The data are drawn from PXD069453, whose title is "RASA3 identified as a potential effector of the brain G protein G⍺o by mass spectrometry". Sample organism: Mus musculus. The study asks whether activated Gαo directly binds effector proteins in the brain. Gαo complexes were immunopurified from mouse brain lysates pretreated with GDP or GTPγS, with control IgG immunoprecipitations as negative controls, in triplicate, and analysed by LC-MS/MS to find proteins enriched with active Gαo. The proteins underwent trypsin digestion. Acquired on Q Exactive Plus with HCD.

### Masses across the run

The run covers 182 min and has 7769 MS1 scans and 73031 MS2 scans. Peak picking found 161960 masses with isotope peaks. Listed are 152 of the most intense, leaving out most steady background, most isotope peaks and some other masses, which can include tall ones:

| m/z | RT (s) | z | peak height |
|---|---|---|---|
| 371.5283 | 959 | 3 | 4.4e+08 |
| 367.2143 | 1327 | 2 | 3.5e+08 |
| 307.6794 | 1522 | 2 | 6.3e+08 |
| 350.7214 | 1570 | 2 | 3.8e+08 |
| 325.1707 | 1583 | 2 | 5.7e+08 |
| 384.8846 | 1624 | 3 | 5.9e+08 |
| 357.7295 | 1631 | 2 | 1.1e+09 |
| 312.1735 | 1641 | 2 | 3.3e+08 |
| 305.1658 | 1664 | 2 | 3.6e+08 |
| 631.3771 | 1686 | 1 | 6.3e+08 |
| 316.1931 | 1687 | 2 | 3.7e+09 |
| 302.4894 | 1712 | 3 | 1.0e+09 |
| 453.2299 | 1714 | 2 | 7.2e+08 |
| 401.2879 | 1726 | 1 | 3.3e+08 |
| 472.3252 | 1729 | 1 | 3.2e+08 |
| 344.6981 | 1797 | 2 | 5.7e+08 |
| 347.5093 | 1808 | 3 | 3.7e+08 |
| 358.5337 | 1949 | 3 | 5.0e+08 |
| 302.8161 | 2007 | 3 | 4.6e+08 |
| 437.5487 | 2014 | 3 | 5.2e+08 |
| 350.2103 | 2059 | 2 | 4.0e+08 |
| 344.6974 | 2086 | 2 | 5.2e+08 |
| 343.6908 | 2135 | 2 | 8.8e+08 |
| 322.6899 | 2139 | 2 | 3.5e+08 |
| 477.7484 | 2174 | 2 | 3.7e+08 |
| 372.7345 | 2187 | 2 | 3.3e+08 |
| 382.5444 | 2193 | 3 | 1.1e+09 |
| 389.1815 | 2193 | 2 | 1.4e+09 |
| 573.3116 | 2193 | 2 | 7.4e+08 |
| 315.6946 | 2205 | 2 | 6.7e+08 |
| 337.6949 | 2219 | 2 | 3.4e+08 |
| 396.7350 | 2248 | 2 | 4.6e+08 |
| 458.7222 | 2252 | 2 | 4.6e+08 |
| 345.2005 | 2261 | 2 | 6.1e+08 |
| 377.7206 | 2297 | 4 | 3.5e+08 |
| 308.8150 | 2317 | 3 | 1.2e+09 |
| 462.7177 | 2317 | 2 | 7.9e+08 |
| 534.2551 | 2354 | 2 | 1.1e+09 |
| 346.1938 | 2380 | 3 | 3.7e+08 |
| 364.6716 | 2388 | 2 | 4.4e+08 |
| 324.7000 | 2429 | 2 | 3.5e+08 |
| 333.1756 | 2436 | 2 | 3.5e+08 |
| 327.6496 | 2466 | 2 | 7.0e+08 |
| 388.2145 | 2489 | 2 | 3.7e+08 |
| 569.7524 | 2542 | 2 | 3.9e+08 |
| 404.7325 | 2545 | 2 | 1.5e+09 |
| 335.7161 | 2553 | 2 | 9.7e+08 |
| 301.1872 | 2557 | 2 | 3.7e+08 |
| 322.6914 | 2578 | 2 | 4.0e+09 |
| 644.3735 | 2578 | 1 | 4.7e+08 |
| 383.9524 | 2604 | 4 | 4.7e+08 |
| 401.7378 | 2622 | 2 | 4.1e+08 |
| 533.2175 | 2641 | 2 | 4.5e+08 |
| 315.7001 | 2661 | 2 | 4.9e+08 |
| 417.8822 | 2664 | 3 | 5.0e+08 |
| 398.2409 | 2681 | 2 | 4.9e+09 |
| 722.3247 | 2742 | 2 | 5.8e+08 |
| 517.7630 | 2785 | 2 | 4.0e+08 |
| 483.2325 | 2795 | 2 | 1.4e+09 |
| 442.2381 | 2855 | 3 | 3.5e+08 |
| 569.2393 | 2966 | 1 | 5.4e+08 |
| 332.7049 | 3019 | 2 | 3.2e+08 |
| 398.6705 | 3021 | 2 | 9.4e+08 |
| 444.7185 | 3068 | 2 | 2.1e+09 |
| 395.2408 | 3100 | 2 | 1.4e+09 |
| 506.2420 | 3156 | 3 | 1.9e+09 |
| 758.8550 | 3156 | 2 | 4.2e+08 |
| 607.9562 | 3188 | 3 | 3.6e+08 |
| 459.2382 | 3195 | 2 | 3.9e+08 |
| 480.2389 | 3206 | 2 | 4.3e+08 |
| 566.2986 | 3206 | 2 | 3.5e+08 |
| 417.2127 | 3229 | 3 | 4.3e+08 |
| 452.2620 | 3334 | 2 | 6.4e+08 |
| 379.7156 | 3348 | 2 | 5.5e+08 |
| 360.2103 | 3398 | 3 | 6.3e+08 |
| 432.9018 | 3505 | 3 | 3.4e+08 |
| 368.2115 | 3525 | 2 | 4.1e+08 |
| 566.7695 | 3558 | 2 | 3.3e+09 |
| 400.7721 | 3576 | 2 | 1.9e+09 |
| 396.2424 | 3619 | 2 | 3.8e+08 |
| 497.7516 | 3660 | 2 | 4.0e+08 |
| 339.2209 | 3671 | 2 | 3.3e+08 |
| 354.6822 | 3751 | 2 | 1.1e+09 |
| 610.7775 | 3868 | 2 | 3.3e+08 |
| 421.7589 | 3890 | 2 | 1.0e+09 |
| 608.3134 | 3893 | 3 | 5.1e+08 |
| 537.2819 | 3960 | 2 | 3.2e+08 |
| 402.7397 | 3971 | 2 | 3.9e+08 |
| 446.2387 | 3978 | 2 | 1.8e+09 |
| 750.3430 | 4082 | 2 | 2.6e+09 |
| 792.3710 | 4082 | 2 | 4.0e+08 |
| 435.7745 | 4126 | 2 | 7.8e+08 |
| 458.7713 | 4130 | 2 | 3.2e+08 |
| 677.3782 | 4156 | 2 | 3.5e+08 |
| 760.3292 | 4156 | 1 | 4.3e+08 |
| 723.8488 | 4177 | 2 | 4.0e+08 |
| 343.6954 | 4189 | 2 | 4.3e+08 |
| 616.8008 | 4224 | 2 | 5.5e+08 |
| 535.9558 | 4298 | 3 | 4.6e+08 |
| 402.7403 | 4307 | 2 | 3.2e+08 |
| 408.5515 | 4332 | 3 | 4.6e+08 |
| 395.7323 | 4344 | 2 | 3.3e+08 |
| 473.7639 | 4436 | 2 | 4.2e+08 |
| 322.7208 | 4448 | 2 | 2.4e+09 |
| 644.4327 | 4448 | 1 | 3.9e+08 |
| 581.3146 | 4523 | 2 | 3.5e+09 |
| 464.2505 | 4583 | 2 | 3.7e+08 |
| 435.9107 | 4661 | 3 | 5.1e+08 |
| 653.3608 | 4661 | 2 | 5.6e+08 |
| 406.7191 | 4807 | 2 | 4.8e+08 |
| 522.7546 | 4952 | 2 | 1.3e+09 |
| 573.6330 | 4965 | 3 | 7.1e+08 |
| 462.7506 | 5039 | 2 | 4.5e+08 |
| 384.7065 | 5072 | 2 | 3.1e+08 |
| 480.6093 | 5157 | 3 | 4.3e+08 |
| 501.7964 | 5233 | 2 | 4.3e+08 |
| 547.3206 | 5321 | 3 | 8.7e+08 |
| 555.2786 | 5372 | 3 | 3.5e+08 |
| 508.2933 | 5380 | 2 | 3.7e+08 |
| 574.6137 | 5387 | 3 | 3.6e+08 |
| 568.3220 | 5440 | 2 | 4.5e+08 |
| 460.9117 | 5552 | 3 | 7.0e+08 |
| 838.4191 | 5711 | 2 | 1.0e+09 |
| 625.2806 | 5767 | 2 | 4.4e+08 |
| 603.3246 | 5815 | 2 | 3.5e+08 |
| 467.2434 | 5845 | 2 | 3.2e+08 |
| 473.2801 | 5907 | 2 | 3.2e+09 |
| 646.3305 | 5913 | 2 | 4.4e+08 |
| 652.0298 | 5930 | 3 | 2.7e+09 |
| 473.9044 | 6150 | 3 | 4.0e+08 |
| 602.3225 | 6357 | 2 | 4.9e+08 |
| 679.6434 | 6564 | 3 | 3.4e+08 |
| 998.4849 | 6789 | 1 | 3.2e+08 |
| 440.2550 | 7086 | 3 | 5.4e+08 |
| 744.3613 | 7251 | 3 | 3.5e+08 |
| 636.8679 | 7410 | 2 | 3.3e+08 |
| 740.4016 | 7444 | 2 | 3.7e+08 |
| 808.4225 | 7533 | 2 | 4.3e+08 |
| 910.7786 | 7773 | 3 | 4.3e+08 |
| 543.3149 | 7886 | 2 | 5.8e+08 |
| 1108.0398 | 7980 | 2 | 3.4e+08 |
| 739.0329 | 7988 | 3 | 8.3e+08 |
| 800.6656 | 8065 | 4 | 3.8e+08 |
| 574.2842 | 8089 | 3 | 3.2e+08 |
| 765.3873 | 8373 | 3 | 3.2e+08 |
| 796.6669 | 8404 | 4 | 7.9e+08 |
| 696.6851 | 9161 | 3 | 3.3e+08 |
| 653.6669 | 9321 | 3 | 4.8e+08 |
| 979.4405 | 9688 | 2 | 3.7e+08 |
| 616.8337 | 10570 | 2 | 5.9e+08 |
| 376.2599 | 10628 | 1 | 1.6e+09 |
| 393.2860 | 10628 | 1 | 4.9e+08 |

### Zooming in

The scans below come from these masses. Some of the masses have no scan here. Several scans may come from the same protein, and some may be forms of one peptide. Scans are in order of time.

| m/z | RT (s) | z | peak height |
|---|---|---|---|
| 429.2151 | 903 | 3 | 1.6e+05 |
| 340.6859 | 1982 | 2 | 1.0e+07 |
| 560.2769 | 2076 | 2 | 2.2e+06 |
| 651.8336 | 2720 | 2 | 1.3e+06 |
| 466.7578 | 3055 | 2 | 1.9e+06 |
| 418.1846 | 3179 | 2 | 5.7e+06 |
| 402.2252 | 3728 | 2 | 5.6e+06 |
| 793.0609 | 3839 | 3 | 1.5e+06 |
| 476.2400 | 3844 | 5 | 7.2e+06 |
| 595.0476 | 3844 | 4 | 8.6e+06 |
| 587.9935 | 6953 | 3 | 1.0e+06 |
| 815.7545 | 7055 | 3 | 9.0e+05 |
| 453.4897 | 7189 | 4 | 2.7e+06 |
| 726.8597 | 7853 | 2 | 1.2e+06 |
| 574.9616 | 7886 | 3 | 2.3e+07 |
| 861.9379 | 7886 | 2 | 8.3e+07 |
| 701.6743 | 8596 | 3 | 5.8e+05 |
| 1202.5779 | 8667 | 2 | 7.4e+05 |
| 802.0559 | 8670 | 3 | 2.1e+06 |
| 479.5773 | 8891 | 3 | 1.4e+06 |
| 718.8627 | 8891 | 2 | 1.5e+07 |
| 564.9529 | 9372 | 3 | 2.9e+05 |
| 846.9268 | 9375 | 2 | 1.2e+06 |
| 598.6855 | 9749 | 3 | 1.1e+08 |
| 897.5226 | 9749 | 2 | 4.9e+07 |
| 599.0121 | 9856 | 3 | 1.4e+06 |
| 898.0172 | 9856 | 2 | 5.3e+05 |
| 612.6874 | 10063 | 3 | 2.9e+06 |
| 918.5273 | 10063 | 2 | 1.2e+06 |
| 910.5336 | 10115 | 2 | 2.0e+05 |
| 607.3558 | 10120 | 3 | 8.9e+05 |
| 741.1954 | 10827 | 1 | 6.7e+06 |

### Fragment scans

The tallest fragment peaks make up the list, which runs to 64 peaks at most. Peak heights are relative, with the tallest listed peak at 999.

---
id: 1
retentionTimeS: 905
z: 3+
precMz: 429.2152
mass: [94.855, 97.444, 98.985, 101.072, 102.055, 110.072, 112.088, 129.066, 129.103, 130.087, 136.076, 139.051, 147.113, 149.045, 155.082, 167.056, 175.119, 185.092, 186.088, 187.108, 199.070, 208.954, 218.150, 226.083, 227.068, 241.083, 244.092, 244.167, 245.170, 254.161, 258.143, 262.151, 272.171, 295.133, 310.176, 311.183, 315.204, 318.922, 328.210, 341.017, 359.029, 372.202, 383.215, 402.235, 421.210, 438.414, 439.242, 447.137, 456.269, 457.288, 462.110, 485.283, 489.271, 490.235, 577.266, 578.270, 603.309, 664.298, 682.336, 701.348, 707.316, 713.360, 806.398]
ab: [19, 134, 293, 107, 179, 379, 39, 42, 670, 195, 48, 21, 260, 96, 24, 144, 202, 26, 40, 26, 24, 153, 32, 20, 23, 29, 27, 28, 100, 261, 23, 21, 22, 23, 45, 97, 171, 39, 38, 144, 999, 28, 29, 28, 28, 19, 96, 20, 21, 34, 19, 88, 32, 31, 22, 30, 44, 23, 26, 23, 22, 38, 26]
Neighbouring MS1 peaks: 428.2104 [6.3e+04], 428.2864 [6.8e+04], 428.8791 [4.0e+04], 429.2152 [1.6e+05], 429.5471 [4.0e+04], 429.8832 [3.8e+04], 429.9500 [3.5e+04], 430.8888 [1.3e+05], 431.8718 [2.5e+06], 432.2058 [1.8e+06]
Proposed peptide: RPGQQDNSSPAK with an M+1 precursor [secure]
From: Serine/threonine-protein kinase WNK2 (Wnk2, Q3UH66)
Ions assigned: 147.11 y1 | 218.15 y2 | 315.20 y3 | 402.24 y4 | 489.27 y5 | 603.31 y6 | 254.16 b2 | 311.18 b3 | 439.24 b4 | 129.10 y1-H2O | 130.09 y1-NH3 | 101.07 imm. Q | 112.09 imm. R-NH3

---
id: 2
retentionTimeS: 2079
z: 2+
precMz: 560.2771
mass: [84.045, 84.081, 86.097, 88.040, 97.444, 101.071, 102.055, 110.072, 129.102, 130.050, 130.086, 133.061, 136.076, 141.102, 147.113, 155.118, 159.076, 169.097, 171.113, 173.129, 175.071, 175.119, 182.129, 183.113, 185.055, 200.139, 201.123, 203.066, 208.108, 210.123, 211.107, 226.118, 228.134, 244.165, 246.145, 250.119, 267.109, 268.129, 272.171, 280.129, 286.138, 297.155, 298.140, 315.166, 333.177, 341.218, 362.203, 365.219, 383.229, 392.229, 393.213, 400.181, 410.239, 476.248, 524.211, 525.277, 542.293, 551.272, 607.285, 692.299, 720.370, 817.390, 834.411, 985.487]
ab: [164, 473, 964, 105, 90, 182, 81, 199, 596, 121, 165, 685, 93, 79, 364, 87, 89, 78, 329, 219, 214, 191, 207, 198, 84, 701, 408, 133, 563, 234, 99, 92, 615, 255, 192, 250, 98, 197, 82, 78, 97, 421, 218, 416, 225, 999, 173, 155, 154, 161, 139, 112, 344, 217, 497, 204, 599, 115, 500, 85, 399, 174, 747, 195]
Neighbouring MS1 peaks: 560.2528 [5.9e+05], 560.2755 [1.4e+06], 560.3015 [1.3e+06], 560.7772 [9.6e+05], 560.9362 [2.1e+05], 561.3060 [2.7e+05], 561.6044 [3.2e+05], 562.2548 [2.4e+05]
Proposed peptide: (ac)-DKNLMNSGAK [probable]
From: Unconventional myosin-Va (Myo5a, Q99104)
Ions assigned: 147.11 y1 | 362.20 y4 | 476.25 y5 | 607.29 y6 | 720.37 y7 | 834.41 y8 | 286.14 b2 | 400.18 b3 | 129.10 y1-H2O | 130.09 y1-NH3 | 200.14 y2-H2O | 201.12 y2-NH3 | 817.39 y8-NH3 | 268.13 b2-H2O | 130.05 a1 | 551.27 precursor-H2O++ | 84.08 imm. K-NH3 | 86.10 imm. L/I | 88.04 imm. D

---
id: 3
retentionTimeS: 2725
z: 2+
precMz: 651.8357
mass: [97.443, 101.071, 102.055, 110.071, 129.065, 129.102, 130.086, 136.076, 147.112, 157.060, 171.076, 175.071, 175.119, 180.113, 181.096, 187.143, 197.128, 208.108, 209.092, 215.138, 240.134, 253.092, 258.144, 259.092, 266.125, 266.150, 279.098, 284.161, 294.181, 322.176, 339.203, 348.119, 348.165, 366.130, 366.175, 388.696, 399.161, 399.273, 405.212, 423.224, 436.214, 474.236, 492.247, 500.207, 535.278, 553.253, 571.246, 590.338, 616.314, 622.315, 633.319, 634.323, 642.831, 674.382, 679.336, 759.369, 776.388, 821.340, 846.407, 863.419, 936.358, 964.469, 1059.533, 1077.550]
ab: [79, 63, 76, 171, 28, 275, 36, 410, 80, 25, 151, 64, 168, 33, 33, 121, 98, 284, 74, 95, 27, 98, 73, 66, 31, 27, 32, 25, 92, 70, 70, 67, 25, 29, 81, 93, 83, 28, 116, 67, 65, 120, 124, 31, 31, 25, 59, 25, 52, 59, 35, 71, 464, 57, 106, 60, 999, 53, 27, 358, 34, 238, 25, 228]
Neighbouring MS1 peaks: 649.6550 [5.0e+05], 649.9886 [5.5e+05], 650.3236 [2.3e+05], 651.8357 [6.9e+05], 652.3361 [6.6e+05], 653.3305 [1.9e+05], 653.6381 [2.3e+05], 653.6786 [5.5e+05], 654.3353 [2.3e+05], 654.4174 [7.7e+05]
Proposed peptide: QPLTSPGSVSSSR [secure]
From: Dematin (Dmtn, Q9WV69)
Ions assigned: 175.12 y1 | 436.21 y4 | 535.28 y5 | 622.32 y6 | 679.34 y7 | 776.39 y8 | 388.70 y8++ | 863.42 y9 | 964.47 y10 | 1077.55 y11 | 339.20 b3 | 759.37 y8-NH3 | 1059.53 y11-H2O | 208.11 b2-H2O | 209.09 b2-NH3 | 322.18 b3-NH3 | 423.22 b4-NH3 | 101.07 a1 | 642.83 precursor-H2O++ | 157.06 int SS-H2O | 175.07 int SS | 187.14 int LT-CO | 197.13 int LT-H2O | 215.14 int LT

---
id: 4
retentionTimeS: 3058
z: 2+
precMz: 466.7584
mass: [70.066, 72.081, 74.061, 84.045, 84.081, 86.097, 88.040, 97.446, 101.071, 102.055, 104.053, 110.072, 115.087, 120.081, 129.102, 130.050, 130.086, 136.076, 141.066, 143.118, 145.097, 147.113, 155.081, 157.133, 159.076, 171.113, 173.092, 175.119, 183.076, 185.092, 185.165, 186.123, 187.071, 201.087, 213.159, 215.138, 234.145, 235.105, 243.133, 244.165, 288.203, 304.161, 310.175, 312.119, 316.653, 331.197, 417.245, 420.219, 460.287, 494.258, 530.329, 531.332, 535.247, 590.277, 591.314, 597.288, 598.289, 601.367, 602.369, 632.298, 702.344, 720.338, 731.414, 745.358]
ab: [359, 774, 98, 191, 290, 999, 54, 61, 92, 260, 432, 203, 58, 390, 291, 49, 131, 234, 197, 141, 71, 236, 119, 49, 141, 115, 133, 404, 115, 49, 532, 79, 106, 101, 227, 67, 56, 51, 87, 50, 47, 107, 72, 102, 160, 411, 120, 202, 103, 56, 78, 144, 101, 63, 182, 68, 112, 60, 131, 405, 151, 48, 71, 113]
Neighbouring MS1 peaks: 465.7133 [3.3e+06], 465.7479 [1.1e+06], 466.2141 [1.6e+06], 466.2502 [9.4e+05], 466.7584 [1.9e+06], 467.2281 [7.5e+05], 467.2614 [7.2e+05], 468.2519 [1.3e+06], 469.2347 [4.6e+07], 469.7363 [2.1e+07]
Proposed peptide: VLEPYPSK [probable]
From: Leucine--tRNA ligase, cytoplasmic (Lars1, Q8BMJ2)
Ions assigned: 147.11 y1 | 234.15 y2 | 331.20 y3 | 494.26 y4 | 591.31 y5 | 213.16 b2 | 129.10 y1-H2O | 130.09 y1-NH3 | 702.34 y6-H2O | 185.17 a2 | 70.07 imm. P | 72.08 imm. V | 84.05 imm. E-H2O | 84.08 imm. K-NH3 | 86.10 imm. L/I | 102.06 imm. E | 136.08 imm. Y

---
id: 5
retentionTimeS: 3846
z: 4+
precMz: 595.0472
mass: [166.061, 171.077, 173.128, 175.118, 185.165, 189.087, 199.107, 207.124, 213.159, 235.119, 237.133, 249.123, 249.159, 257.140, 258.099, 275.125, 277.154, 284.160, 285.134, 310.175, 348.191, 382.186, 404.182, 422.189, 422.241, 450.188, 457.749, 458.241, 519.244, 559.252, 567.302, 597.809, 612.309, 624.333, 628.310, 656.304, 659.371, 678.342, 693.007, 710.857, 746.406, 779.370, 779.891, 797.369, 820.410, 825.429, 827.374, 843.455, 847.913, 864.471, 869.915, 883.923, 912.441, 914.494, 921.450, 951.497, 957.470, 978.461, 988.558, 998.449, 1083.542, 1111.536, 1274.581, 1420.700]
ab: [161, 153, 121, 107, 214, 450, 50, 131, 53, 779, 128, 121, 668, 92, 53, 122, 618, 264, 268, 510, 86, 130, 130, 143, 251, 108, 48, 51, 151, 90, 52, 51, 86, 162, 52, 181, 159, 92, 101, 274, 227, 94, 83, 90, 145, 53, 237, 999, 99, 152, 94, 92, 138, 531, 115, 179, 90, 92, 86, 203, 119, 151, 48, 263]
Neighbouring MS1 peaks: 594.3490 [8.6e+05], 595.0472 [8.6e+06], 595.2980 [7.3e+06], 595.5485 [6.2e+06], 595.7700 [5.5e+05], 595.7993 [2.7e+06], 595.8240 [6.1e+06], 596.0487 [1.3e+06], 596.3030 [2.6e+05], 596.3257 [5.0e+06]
Proposed peptide: TSLPHFHHPETTRPDSNIYK [probable]
From: Dematin (Dmtn, Q9WV69)
Ions assigned: 310.18 y2 | 624.33 y5 | 597.81 y10++ | 1420.70 y12 | 710.86 y12++ | 847.91 y14++ | 921.45 y15++ | 189.09 b2 | 820.41 b7 | 957.47 b8 | 171.08 b2-H2O | 284.16 b3-H2O | 382.19 int PHF | 519.24 int PHFH | 559.25 int HFHH | 656.30 int PHFHH

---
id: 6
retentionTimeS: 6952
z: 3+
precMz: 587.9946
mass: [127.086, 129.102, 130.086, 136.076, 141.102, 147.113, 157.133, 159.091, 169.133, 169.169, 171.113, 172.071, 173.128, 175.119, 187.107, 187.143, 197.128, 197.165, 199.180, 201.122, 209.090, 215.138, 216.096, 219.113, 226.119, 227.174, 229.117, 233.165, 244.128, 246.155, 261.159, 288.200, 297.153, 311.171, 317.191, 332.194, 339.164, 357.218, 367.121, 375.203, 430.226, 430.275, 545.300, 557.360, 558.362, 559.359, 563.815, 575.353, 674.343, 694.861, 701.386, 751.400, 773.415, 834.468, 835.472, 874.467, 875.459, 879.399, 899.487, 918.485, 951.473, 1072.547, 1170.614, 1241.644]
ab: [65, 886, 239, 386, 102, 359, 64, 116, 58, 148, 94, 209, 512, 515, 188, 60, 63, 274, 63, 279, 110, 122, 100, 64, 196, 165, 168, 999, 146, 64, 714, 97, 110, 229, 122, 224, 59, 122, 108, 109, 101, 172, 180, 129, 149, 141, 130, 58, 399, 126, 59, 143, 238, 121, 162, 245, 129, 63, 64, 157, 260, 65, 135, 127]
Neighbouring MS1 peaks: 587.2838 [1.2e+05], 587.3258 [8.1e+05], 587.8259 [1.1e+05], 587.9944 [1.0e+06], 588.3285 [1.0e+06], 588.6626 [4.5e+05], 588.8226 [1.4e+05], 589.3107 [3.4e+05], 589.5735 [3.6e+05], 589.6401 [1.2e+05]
Proposed peptide: IFIFDARPSVNAVANK [secure]
From: Phosphatidylinositol-3,5-bisphosphate 3-phosphatase MTMR2 (Mtmr2, Q9Z2D1)
Ions assigned: 147.11 y1 | 332.19 y3 | 899.49 y9 | 563.82 y11++ | 1241.64 y12 | 694.86 y13++ | 261.16 b2 | 751.40 b14++ | 129.10 y1-H2O | 130.09 y1-NH3 | 244.13 y2-NH3 | 233.17 a2

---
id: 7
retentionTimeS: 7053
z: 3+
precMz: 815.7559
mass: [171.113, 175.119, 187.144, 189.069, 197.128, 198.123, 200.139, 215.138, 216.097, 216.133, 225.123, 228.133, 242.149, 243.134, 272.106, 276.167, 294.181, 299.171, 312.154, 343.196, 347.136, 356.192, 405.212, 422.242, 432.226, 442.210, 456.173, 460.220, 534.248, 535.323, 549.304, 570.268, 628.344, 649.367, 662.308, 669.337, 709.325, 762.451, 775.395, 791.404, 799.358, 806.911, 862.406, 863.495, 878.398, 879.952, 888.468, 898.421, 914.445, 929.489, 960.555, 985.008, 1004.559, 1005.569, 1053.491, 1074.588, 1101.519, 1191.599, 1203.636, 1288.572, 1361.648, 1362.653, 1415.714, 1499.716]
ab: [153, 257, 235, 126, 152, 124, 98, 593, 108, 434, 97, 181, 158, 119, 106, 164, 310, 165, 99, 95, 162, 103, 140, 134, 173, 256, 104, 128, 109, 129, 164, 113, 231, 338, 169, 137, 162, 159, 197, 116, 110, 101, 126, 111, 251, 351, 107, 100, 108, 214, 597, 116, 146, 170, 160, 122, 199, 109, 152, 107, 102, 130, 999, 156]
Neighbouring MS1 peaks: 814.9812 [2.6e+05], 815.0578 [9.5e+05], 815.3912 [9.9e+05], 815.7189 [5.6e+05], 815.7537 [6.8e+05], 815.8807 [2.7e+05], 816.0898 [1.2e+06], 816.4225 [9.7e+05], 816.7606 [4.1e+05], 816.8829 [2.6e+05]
Proposed peptide: GTMGLQVGASKPDENPTINLQFK [secure]
From: AP-3 complex subunit mu-2 (Ap3m2, Q8R2R9)
Ions assigned: 294.18 y2 | 422.24 y3 | 535.32 y4 | 649.37 y5 | 762.45 y6 | 863.50 y7 | 960.56 y8 | 1074.59 y9 | 1203.64 y10 | 1415.71 y12 | 879.95 y16++ | 929.49 y17++ | 347.14 b4 | 460.22 b5 | 405.21 y3-NH3 | 806.91 y14-H2O++ | 985.01 y18-NH3++ | 272.11 b3-H2O | 442.21 b5-H2O | 570.27 b6-H2O | 669.34 b7-H2O | 432.23 a5 | 171.11 int GL | 187.14 int TI-CO | 189.07 int MG | 197.13 int TI-H2O | 198.12 int SK-H2O | 200.14 int QV-CO | 215.14 int TI | 216.10 int GAS | 216.13 int SK | 228.13 int QV | 242.15 int LQ | 299.17 int GLQ | 356.19 int NLQ | 456.17 int PDEN

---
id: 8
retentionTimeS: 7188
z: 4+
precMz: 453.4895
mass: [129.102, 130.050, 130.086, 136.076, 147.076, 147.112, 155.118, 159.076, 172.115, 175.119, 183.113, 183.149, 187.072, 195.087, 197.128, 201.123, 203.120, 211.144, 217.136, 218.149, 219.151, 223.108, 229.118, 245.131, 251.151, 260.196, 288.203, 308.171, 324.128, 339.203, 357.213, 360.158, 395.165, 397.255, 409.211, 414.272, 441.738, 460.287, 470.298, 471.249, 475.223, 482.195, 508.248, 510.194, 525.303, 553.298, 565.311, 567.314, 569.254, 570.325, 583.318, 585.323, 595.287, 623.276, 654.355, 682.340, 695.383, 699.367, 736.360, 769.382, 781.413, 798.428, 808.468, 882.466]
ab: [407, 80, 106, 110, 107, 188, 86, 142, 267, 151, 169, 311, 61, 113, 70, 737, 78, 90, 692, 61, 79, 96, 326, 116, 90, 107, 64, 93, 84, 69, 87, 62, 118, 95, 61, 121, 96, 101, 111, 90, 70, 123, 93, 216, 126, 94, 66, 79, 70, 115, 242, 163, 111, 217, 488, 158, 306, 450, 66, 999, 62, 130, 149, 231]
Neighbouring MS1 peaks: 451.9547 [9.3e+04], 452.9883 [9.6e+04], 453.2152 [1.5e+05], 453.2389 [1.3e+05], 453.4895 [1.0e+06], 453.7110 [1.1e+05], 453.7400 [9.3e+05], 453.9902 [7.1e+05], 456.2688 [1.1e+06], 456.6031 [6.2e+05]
Proposed peptide: DLKLDNVMLDAEGHIK [secure]
From: Protein kinase C gamma type (Prkcg, P63318)
Ions assigned: 147.11 y1 | 260.20 y2 | 397.26 y3 | 583.32 y5 | 654.36 y6 | 769.38 y7 | 882.47 y8 | 441.74 y8++ | 229.12 b2 | 357.21 b3 | 470.30 b4 | 585.32 b5 | 699.37 b6 | 798.43 b7 | 129.10 y1-H2O | 130.09 y1-NH3 | 565.31 y5-H2O | 339.20 b3-H2O | 567.31 b5-H2O | 682.34 b6-NH3 | 781.41 b7-NH3 | 201.12 a2 | 159.08 int DA-CO | 187.07 int DA | 195.09 int GH | 217.14 int ML-CO | 245.13 int ML | 251.15 int HI | 308.17 int GHI | 324.13 int EGH | 360.16 int MLD | 395.17 int AEGH

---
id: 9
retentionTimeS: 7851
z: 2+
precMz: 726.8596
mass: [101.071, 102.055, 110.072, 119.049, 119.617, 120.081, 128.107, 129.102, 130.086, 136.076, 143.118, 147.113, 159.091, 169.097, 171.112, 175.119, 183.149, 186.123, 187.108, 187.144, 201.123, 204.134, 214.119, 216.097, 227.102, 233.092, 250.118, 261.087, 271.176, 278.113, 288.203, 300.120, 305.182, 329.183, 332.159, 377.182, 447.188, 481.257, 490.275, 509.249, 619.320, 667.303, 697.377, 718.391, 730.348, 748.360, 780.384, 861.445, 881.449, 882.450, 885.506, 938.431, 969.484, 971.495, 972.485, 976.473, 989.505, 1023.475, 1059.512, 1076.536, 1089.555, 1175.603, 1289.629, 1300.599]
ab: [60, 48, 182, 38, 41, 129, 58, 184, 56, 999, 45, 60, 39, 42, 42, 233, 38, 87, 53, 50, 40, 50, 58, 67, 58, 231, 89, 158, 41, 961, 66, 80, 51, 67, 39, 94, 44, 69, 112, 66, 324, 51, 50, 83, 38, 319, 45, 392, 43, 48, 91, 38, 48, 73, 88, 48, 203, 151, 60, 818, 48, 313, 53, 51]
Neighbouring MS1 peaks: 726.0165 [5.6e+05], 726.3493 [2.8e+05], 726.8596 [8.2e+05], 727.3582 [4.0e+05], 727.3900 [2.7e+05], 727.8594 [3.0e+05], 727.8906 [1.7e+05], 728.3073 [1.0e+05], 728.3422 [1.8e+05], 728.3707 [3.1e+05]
Proposed peptide: YNVSQLEEW(ox)LR [probable]
From: Unconventional myosin-Va (Myo5a, Q99104)
Ions assigned: 175.12 y1 | 288.20 y2 | 490.28 y3 | 619.32 y4 | 748.36 y5 | 861.45 y6 | 989.51 y7 | 1076.54 y8 | 1175.60 y9 | 278.11 b2 | 377.18 b3 | 271.18 y2-NH3 | 730.35 y5-H2O | 971.50 y7-H2O | 972.49 y7-NH3 | 1059.51 y8-NH3 | 261.09 b2-NH3 | 447.19 b4-NH3 | 250.12 a2 | 169.10 int VS-H2O | 186.12 int NV-CO | 187.11 int VS | 214.12 int NV | 216.10 int SQ | 329.18 int SQL | 101.07 imm. Q | 102.06 imm. E | 136.08 imm. Y | 159.09 imm. W

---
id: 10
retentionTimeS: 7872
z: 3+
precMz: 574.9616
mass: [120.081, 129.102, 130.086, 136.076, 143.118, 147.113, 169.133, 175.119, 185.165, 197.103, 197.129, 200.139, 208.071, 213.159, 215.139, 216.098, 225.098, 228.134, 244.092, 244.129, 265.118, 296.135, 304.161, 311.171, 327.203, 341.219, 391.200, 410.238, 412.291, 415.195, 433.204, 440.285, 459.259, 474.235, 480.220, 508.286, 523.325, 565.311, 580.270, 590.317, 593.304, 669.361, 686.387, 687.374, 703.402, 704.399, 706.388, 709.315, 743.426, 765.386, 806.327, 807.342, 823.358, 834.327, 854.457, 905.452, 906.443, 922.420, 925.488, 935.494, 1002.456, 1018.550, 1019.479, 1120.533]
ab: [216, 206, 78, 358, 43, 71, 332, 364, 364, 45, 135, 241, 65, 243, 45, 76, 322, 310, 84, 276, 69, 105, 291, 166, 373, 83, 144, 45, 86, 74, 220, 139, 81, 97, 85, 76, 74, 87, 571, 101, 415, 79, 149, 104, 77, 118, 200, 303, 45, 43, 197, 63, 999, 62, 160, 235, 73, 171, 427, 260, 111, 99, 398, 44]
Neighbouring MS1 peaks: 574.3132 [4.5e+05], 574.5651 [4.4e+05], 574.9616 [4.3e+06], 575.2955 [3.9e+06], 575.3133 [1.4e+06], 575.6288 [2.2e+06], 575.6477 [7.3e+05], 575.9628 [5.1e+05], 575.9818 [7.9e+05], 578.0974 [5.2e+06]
Proposed peptide: VLNLYTPVNEFEER [secure]
From: Unconventional myosin-Va (Myo5a, Q99104)
Ions assigned: 175.12 y1 | 304.16 y2 | 433.20 y3 | 580.27 y4 | 709.32 y5 | 823.36 y6 | 922.42 y7 | 1019.48 y8 | 1120.53 y9 | 213.16 b2 | 327.20 b3 | 440.29 b4 | 704.40 b6 | 415.20 y3-H2O | 806.33 y6-NH3 | 1002.46 y8-NH3 | 686.39 b6-H2O | 687.37 b6-NH3 | 185.17 a2 | 412.29 a4 | 169.13 int PV-CO | 197.13 int PV | 200.14 int LN-CO | 216.10 int NE-CO | 228.13 int LN | 244.09 int NE | 265.12 int YT | 311.17 int PVN | 341.22 int LNL | 391.20 int NLY | 120.08 imm. F | 136.08 imm. Y

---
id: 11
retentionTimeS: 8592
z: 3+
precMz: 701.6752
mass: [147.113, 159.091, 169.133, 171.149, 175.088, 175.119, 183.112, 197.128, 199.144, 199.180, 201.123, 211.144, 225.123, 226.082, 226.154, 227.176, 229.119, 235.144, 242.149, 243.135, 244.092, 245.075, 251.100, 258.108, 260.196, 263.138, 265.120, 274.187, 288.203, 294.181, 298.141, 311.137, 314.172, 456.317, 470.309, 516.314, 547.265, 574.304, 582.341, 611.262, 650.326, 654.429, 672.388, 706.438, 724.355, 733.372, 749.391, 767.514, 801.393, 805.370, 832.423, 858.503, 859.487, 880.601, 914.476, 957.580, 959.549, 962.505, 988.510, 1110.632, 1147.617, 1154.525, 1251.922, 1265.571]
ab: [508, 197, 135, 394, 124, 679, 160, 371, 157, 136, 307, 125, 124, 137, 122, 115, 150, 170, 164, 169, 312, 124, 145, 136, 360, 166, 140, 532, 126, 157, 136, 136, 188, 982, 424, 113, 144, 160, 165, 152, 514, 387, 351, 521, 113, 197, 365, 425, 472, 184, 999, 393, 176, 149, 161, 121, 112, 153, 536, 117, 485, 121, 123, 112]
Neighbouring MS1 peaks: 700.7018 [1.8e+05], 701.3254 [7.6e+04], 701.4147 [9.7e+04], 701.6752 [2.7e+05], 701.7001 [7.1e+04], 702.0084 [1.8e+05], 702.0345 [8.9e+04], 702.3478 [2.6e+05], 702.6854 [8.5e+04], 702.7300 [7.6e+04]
Proposed peptide: VVDTFQDYFGVC(cam)SEPVIK [secure]
From: AP-3 complex subunit mu-2 (Ap3m2, Q8R2R9)
Ions assigned: 147.11 y1 | 260.20 y2 | 456.32 y4 | 672.39 y6 | 832.42 y7 | 988.51 y9 | 199.14 b2 | 314.17 b3 | 805.37 b7 | 171.15 a2

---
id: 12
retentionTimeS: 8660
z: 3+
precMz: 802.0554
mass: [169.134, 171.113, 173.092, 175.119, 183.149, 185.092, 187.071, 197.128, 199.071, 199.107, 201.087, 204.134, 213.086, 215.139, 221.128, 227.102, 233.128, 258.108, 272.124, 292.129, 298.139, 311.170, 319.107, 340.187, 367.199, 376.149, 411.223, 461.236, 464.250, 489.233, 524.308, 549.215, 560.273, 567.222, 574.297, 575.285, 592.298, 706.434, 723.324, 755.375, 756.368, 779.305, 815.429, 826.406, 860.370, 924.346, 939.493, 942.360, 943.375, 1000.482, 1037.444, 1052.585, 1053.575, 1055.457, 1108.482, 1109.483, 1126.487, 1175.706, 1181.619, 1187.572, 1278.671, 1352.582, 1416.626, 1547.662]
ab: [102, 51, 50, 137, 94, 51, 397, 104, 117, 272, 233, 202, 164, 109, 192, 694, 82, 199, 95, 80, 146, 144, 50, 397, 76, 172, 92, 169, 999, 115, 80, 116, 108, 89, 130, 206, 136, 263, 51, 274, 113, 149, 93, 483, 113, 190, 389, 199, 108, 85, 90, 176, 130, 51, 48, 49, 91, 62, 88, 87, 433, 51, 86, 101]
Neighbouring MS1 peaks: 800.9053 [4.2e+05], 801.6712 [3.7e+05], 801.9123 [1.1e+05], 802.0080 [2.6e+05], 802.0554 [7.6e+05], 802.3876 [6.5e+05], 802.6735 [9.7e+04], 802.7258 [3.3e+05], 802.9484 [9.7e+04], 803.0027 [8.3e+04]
Proposed peptide: TFC(cam)GTPDYIAPEIIAYQPYGK [secure]
From: Protein kinase C gamma type (Prkcg, P63318) (or a close relative)
Ions assigned: 204.13 y2 | 367.20 y3 | 464.25 y4 | 755.38 y6 | 826.41 y7 | 939.49 y8 | 1052.59 y9 | 1181.62 y10 | 1278.67 y11 | 567.22 b5 | 779.31 b7 | 942.36 b8 | 1055.46 b9 | 1126.49 b10 | 1352.58 b12 | 575.29 y5-NH3 | 549.22 b5-H2O | 924.35 b8-H2O | 1037.44 b9-H2O | 1108.48 b10-H2O | 221.13 a2 | 171.11 int TP-CO | 185.09 int PD-CO | 199.11 int TP | 213.09 int PD | 227.10 int PE | 292.13 int YQ | 298.14 int APE | 319.11 int C(cam)GT | 340.19 int PEI | 376.15 int PDY | 411.22 int IAPE | 489.23 int PDYI | 524.31 int PEIIA | 560.27 int PDYIA | 1109.48 b10-H2O isotope

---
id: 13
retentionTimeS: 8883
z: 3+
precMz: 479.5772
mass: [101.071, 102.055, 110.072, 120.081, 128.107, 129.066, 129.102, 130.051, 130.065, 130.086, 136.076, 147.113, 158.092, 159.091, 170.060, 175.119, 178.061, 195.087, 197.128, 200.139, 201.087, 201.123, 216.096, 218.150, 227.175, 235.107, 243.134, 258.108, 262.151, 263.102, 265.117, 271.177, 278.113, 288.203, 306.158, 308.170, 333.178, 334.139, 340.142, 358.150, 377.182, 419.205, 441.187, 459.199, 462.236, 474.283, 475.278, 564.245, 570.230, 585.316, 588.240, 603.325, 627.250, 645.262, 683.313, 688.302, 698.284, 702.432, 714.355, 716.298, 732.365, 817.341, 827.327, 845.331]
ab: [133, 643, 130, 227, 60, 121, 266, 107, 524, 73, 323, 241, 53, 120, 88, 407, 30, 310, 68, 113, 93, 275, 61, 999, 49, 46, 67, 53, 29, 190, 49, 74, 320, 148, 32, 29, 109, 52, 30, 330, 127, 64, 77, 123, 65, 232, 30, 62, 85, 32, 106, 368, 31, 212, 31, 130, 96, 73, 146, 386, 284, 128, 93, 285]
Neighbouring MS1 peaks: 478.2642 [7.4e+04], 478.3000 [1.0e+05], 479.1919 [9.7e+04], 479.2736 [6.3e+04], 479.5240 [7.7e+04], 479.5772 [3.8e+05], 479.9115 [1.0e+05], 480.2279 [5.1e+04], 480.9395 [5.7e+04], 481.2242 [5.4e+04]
Compared with scan 9, this peptide measures about 15.99 Da lighter. Shared peaks include that scan's b2, b3, y1 and y2. Moved by the same mass: scan 9's y3 to 474.28, y4 to 603.33, y5 to 732.37.
Proposed peptide: YNVSQLEEWLR [secure]
From: Unconventional myosin-Va (Myo5a, Q99104)
Ions assigned: 175.12 y1 | 288.20 y2 | 474.28 y3 | 603.33 y4 | 732.37 y5 | 278.11 b2 | 377.18 b3 | 158.09 y1-NH3 | 271.18 y2-NH3 | 585.32 y4-H2O | 714.36 y5-H2O | 101.07 imm. Q | 102.06 imm. E | 136.08 imm. Y | 159.09 imm. W

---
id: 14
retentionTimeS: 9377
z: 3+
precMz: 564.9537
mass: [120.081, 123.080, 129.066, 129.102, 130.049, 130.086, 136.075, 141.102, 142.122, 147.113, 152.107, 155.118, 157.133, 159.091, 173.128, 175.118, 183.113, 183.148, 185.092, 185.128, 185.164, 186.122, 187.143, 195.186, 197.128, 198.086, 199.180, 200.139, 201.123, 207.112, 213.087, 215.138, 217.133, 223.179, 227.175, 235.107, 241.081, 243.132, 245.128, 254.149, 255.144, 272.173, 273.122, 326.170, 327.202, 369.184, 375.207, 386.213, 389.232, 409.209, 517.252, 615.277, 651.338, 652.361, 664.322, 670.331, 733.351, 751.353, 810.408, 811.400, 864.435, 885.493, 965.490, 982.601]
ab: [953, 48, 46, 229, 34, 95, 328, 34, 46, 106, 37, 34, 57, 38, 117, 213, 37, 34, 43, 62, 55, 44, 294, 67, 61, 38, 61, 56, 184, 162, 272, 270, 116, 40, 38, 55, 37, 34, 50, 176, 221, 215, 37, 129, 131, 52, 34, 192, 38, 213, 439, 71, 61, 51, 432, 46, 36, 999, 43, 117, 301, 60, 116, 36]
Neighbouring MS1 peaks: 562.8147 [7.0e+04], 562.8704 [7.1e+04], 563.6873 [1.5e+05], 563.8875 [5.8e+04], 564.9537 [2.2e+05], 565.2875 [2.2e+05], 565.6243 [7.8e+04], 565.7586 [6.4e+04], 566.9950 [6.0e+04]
Proposed peptide: LTGMPDLTLSFMNPR [secure]
From: AP-3 complex subunit mu-2 (Ap3m2, Q8R2R9)
Ions assigned: 175.12 y1 | 272.17 y2 | 386.21 y3 | 517.25 y4 | 664.32 y5 | 751.35 y6 | 864.44 y7 | 965.49 y8 | 215.14 b2 | 615.28 b6 | 255.14 y2-NH3 | 369.18 y3-NH3 | 733.35 y6-H2O | 197.13 b2-H2O | 254.15 b3-H2O | 811.40 b8-H2O | 187.14 a2 | 173.13 int LS-CO | 183.11 int LS-H2O | 185.09 int PD-CO | 201.12 int LS | 207.11 int SF-CO | 213.09 int PD | 235.11 int SF | 326.17 int PDL | 120.08 imm. F

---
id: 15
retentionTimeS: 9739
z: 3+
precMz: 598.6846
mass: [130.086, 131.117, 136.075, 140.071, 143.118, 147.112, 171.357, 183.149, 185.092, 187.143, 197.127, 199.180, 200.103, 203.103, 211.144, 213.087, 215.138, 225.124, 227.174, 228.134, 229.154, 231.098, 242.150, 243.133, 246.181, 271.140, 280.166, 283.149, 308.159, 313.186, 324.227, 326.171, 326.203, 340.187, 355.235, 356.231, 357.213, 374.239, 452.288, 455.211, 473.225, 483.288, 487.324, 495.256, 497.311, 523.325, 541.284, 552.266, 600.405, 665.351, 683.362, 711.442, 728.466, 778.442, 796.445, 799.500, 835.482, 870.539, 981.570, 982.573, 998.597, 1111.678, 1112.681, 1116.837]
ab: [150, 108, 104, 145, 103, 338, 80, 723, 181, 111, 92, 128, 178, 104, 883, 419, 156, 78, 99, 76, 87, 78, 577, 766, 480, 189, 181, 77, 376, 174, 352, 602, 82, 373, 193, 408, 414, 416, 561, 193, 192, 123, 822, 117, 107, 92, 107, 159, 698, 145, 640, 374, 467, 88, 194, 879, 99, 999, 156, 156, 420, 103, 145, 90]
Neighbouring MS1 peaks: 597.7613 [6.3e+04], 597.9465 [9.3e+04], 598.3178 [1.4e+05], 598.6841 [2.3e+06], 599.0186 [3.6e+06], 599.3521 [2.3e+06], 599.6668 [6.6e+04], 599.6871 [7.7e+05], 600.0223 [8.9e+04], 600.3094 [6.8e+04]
Proposed peptide: ETLEPLIQAAQLLQVK [secure]
From: Unconventional myosin-Va (Myo5a, Q99104)
Ions assigned: 147.11 y1 | 246.18 y2 | 374.24 y3 | 487.32 y4 | 600.41 y5 | 728.47 y6 | 799.50 y7 | 870.54 y8 | 998.60 y9 | 1111.68 y10 | 231.10 b2 | 473.23 b4 | 683.36 b6 | 796.45 b7 | 130.09 y1-NH3 | 229.15 y2-NH3 | 356.23 y3-H2O | 357.21 y3-NH3 | 711.44 y6-NH3 | 981.57 y9-NH3 | 213.09 b2-H2O | 326.17 b3-H2O | 455.21 b4-H2O | 552.27 b5-H2O | 665.35 b6-H2O | 778.44 b7-H2O | 203.10 a2 | 183.15 int PL-CO | 187.14 int TL-CO | 197.13 int TL-H2O | 199.18 int LI-CO | 200.10 int QA | 211.14 int PL | 215.14 int TL | 225.12 int LE-H2O | 227.17 int LI | 228.13 int QV | 242.15 int IQ | 243.13 int LE | 271.14 int QAA | 313.19 int IQA | 324.23 int PLI | 340.19 int LEP | 355.24 int LIQ | 452.29 int PLIQ | 483.29 int QLLQ | 523.33 int PLIQA | 982.57 y9-NH3 isotope

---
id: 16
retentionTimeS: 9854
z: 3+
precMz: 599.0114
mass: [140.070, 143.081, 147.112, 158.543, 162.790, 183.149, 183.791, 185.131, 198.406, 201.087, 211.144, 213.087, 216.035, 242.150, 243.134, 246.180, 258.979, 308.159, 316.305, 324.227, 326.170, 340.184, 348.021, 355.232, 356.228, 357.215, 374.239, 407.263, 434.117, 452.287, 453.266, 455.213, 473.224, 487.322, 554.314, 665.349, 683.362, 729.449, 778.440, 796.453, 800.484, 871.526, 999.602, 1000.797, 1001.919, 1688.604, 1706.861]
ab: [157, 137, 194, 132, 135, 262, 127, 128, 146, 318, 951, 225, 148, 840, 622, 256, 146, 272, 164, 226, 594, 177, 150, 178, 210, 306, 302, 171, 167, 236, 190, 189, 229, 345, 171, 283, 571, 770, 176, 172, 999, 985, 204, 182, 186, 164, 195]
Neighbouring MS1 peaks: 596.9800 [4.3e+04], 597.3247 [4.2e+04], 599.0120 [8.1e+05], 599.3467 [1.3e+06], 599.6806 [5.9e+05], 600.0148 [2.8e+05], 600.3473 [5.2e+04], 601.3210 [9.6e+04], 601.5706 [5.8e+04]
Compared with scan 15, the neutral mass is about 0.98 Da heavier. Shared peaks include that scan's b4, b6, b7, y1, y2, y3 and y4. Shifted by that mass: that scan's y6 to 729.45, y7 to 800.48, y8 to 871.53.
Proposed peptide: ETLEPLIQAAQ(deam)LLQVK [secure]
From: Unconventional myosin-Va (Myo5a, Q99104)
Ions assigned: 147.11 y1 | 246.18 y2 | 374.24 y3 | 487.32 y4 | 729.45 y6 | 800.48 y7 | 871.53 y8 | 473.22 b4 | 683.36 b6 | 796.45 b7 | 356.23 y3-H2O | 357.22 y3-NH3 | 213.09 b2-H2O | 326.17 b3-H2O | 455.21 b4-H2O | 665.35 b6-H2O | 778.44 b7-H2O | 143.08 int AA | 183.15 int PL-CO | 201.09 int AQ(deam) | 211.14 int PL | 242.15 int IQ | 243.13 int LE | 324.23 int PLI | 340.18 int LEP | 355.23 int LIQ | 452.29 int PLIQ

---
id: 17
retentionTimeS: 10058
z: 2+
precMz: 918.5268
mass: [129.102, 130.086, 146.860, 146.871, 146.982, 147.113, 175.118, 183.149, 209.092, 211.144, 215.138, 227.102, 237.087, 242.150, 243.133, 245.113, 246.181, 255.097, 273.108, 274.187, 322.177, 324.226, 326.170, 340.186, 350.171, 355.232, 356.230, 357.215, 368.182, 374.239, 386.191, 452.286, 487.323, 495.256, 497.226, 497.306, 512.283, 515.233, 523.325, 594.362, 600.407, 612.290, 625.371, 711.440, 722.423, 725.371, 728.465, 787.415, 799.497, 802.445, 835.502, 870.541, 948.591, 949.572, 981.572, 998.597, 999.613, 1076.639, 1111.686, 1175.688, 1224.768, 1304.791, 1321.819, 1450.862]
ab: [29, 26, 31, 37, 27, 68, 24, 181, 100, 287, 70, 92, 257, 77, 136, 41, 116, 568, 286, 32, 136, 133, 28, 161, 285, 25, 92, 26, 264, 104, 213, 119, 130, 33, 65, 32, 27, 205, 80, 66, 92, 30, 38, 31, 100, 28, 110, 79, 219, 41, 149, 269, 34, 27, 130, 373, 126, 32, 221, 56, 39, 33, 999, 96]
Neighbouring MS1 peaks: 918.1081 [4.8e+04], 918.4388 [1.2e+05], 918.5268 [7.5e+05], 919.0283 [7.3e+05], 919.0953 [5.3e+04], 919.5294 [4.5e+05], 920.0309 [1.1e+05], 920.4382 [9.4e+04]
Compared with scan 15, this peptide measures about 42.01 Da heavier. The peaks in common include scan 15's y3, y4, y5, y6, y7, y8, y9 and y10. Moved by the same mass: scan 15's b2 to 273.11, b4 to 515.23, b6 to 725.37.
Proposed peptide: (ac)-ETLEPLIQAAQLLQVK [probable]
From: Unconventional myosin-Va (Myo5a, Q99104)
Ions assigned: 147.11 y1 | 246.18 y2 | 374.24 y3 | 487.32 y4 | 600.41 y5 | 728.47 y6 | 799.50 y7 | 870.54 y8 | 998.60 y9 | 1111.69 y10 | 1224.77 y11 | 1321.82 y12 | 1450.86 y13 | 273.11 b2 | 386.19 b3 | 515.23 b4 | 612.29 b5 | 725.37 b6 | 129.10 y1-H2O | 130.09 y1-NH3 | 356.23 y3-H2O | 357.22 y3-NH3 | 711.44 y6-NH3 | 981.57 y9-NH3 | 1304.79 y12-NH3 | 255.10 b2-H2O | 368.18 b3-H2O | 497.23 b4-H2O | 245.11 a2 | 183.15 int PL-CO | 209.09 int EP-H2O | 211.14 int PL | 215.14 int TL | 227.10 int EP | 242.15 int IQ | 243.13 int LE | 322.18 int LEP-H2O | 324.23 int PLI | 340.19 int LEP | 355.23 int LIQ | 452.29 int PLIQ | 523.33 int PLIQA | 594.36 int PLIQAA

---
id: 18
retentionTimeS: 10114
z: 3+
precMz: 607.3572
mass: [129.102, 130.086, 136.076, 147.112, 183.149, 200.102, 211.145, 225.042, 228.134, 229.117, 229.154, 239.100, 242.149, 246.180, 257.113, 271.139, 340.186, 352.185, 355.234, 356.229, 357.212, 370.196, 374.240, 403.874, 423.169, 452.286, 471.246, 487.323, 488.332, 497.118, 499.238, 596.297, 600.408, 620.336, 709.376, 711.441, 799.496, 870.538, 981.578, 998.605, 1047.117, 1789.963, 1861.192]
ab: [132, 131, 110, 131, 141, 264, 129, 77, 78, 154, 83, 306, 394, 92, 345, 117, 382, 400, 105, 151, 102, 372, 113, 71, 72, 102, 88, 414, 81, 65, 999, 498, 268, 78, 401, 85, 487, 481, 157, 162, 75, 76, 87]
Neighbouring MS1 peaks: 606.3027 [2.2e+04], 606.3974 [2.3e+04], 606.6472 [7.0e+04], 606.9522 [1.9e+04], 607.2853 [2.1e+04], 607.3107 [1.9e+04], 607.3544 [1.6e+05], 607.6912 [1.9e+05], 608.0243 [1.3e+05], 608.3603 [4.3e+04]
Compared with scan 15, this peptide measures about 26.02 Da heavier. Shared peaks include scan 15's y1, y2, y3, y4, y5, y7, y8 and y9. Moved by the same mass: that scan's b2 to 257.11, b4 to 499.24, b6 to 709.38.
Proposed peptide: (+26)-ETLEPLIQAAQLLQVK [probable]
From: Unconventional myosin-Va (Myo5a, Q99104)
Ions assigned: 147.11 y1 | 246.18 y2 | 374.24 y3 | 487.32 y4 | 600.41 y5 | 799.50 y7 | 870.54 y8 | 998.61 y9 | 257.11 b2 | 370.20 b3 | 499.24 b4 | 596.30 b5 | 709.38 b6 | 129.10 y1-H2O | 130.09 y1-NH3 | 229.15 y2-NH3 | 356.23 y3-H2O | 357.21 y3-NH3 | 711.44 y6-NH3 | 981.58 y9-NH3 | 239.10 b2-H2O | 352.19 b3-H2O | 229.12 a2 | 471.25 a4 | 183.15 int PL-CO | 200.10 int QA | 211.15 int PL | 228.13 int QV | 242.15 int IQ | 271.14 int QAA | 340.19 int LEP | 355.23 int LIQ | 452.29 int PLIQ

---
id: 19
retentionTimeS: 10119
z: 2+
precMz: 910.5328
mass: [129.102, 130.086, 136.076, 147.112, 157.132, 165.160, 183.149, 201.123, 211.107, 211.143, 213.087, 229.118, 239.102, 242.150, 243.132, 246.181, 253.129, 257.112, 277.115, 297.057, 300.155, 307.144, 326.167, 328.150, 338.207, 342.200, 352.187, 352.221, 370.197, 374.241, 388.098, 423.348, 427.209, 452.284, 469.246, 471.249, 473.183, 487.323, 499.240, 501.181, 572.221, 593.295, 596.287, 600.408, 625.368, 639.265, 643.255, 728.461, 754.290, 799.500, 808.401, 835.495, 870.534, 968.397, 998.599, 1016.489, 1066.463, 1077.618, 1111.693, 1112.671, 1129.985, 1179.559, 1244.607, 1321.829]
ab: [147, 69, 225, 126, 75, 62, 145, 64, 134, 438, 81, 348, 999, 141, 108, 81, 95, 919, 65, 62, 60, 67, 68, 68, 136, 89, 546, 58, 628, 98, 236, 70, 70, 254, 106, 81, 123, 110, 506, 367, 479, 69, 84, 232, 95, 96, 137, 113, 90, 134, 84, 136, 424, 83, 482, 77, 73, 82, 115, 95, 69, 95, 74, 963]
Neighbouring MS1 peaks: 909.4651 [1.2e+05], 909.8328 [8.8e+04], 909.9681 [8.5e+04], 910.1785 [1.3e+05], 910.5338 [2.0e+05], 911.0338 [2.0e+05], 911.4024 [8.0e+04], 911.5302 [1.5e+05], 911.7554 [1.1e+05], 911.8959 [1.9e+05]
Same neutral mass as scan 18, at another charge and at about the same time. The peaks in common include scan 18's y1, y2, y3, y4, y5, y7, y8 and y9.
Proposed peptide: (+26)-ETLEPLIQAAQLLQVK [probable]
From: Unconventional myosin-Va (Myo5a, Q99104)
Ions assigned: 147.11 y1 | 246.18 y2 | 374.24 y3 | 487.32 y4 | 600.41 y5 | 728.46 y6 | 799.50 y7 | 870.53 y8 | 998.60 y9 | 1111.69 y10 | 1321.83 y12 | 257.11 b2 | 370.20 b3 | 499.24 b4 | 596.29 b5 | 129.10 y1-H2O | 130.09 y1-NH3 | 239.10 b2-H2O | 352.19 b3-H2O | 229.12 a2 | 342.20 a3 | 183.15 int PL-CO | 211.14 int PL | 242.15 int IQ | 243.13 int LE | 452.28 int PLIQ

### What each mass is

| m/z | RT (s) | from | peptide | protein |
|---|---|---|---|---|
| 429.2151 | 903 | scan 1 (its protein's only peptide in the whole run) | RPGQQDNSSPAK with an M+1 precursor | Wnk2 (rests on one peptide) |
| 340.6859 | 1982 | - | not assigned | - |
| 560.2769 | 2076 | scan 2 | (ac)-DKNLMNSGAK | Myo5a |
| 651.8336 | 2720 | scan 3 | QPLTSPGSVSSSR | Dmtn |
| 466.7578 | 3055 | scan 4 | VLEPYPSK | Lars1 |
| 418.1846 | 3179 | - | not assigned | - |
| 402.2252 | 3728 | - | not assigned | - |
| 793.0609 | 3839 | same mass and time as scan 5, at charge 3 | TSLPHFHHPETTRPDSNIYK | Dmtn |
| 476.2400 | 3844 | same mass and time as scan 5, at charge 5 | TSLPHFHHPETTRPDSNIYK | Dmtn |
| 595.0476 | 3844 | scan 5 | TSLPHFHHPETTRPDSNIYK | Dmtn |
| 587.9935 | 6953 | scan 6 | IFIFDARPSVNAVANK | Mtmr2 |
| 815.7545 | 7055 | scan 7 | GTMGLQVGASKPDENPTINLQFK | Ap3m2 |
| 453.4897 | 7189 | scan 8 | DLKLDNVMLDAEGHIK | Prkcg |
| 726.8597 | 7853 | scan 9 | YNVSQLEEW(ox)LR | Myo5a |
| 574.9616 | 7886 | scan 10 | VLNLYTPVNEFEER | Myo5a |
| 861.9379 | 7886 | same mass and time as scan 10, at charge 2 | VLNLYTPVNEFEER | Myo5a |
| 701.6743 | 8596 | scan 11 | VVDTFQDYFGVC(cam)SEPVIK | Ap3m2 |
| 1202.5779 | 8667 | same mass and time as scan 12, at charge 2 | TFC(cam)GTPDYIAPEIIAYQPYGK | Prkcg (or a close relative) |
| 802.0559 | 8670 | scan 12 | TFC(cam)GTPDYIAPEIIAYQPYGK | Prkcg (or a close relative) |
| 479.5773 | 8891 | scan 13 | YNVSQLEEWLR | Myo5a |
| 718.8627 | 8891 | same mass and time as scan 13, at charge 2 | YNVSQLEEWLR | Myo5a |
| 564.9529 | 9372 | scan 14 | LTGMPDLTLSFMNPR | Ap3m2 |
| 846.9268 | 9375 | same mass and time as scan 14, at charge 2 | LTGMPDLTLSFMNPR | Ap3m2 |
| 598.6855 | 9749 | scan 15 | ETLEPLIQAAQLLQVK | Myo5a |
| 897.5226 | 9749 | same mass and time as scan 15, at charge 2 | ETLEPLIQAAQLLQVK | Myo5a |
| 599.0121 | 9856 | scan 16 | ETLEPLIQAAQ(deam)LLQVK | Myo5a |
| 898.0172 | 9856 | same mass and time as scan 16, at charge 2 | ETLEPLIQAAQ(deam)LLQVK | Myo5a |
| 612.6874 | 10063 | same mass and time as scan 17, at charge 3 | (ac)-ETLEPLIQAAQLLQVK | Myo5a |
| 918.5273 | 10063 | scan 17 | (ac)-ETLEPLIQAAQLLQVK | Myo5a |
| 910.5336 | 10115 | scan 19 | (+26)-ETLEPLIQAAQLLQVK | Myo5a |
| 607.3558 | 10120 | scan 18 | (+26)-ETLEPLIQAAQLLQVK | Myo5a |
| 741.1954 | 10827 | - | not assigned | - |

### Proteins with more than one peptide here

- Scans 2, 9, 10, 13, 15, 16, 17, 18 and 19: 4 peptides of Unconventional myosin-Va (Myo5a, Q99104). These scans cover residues 1719-1755 and 1780-1793 of its 1853 residues.
- Scans 3 and 5: 2 peptides of Dematin (Dmtn, Q9WV69). These scans cover residues 7-19 and 123-142 of its 405 residues.
- Scans 7, 11 and 14: 3 peptides of AP-3 complex subunit mu-2 (Ap3m2, Q8R2R9). These scans cover residues 86-103, 212-226 and 356-378 of its 418 residues.
- Scans 8 and 12: 2 peptides of Protein kinase C gamma type (Prkcg, P63318). These scans cover residues 480-495 and 514-534 of its 697 residues. 1 of the peptides could also come from a close relative.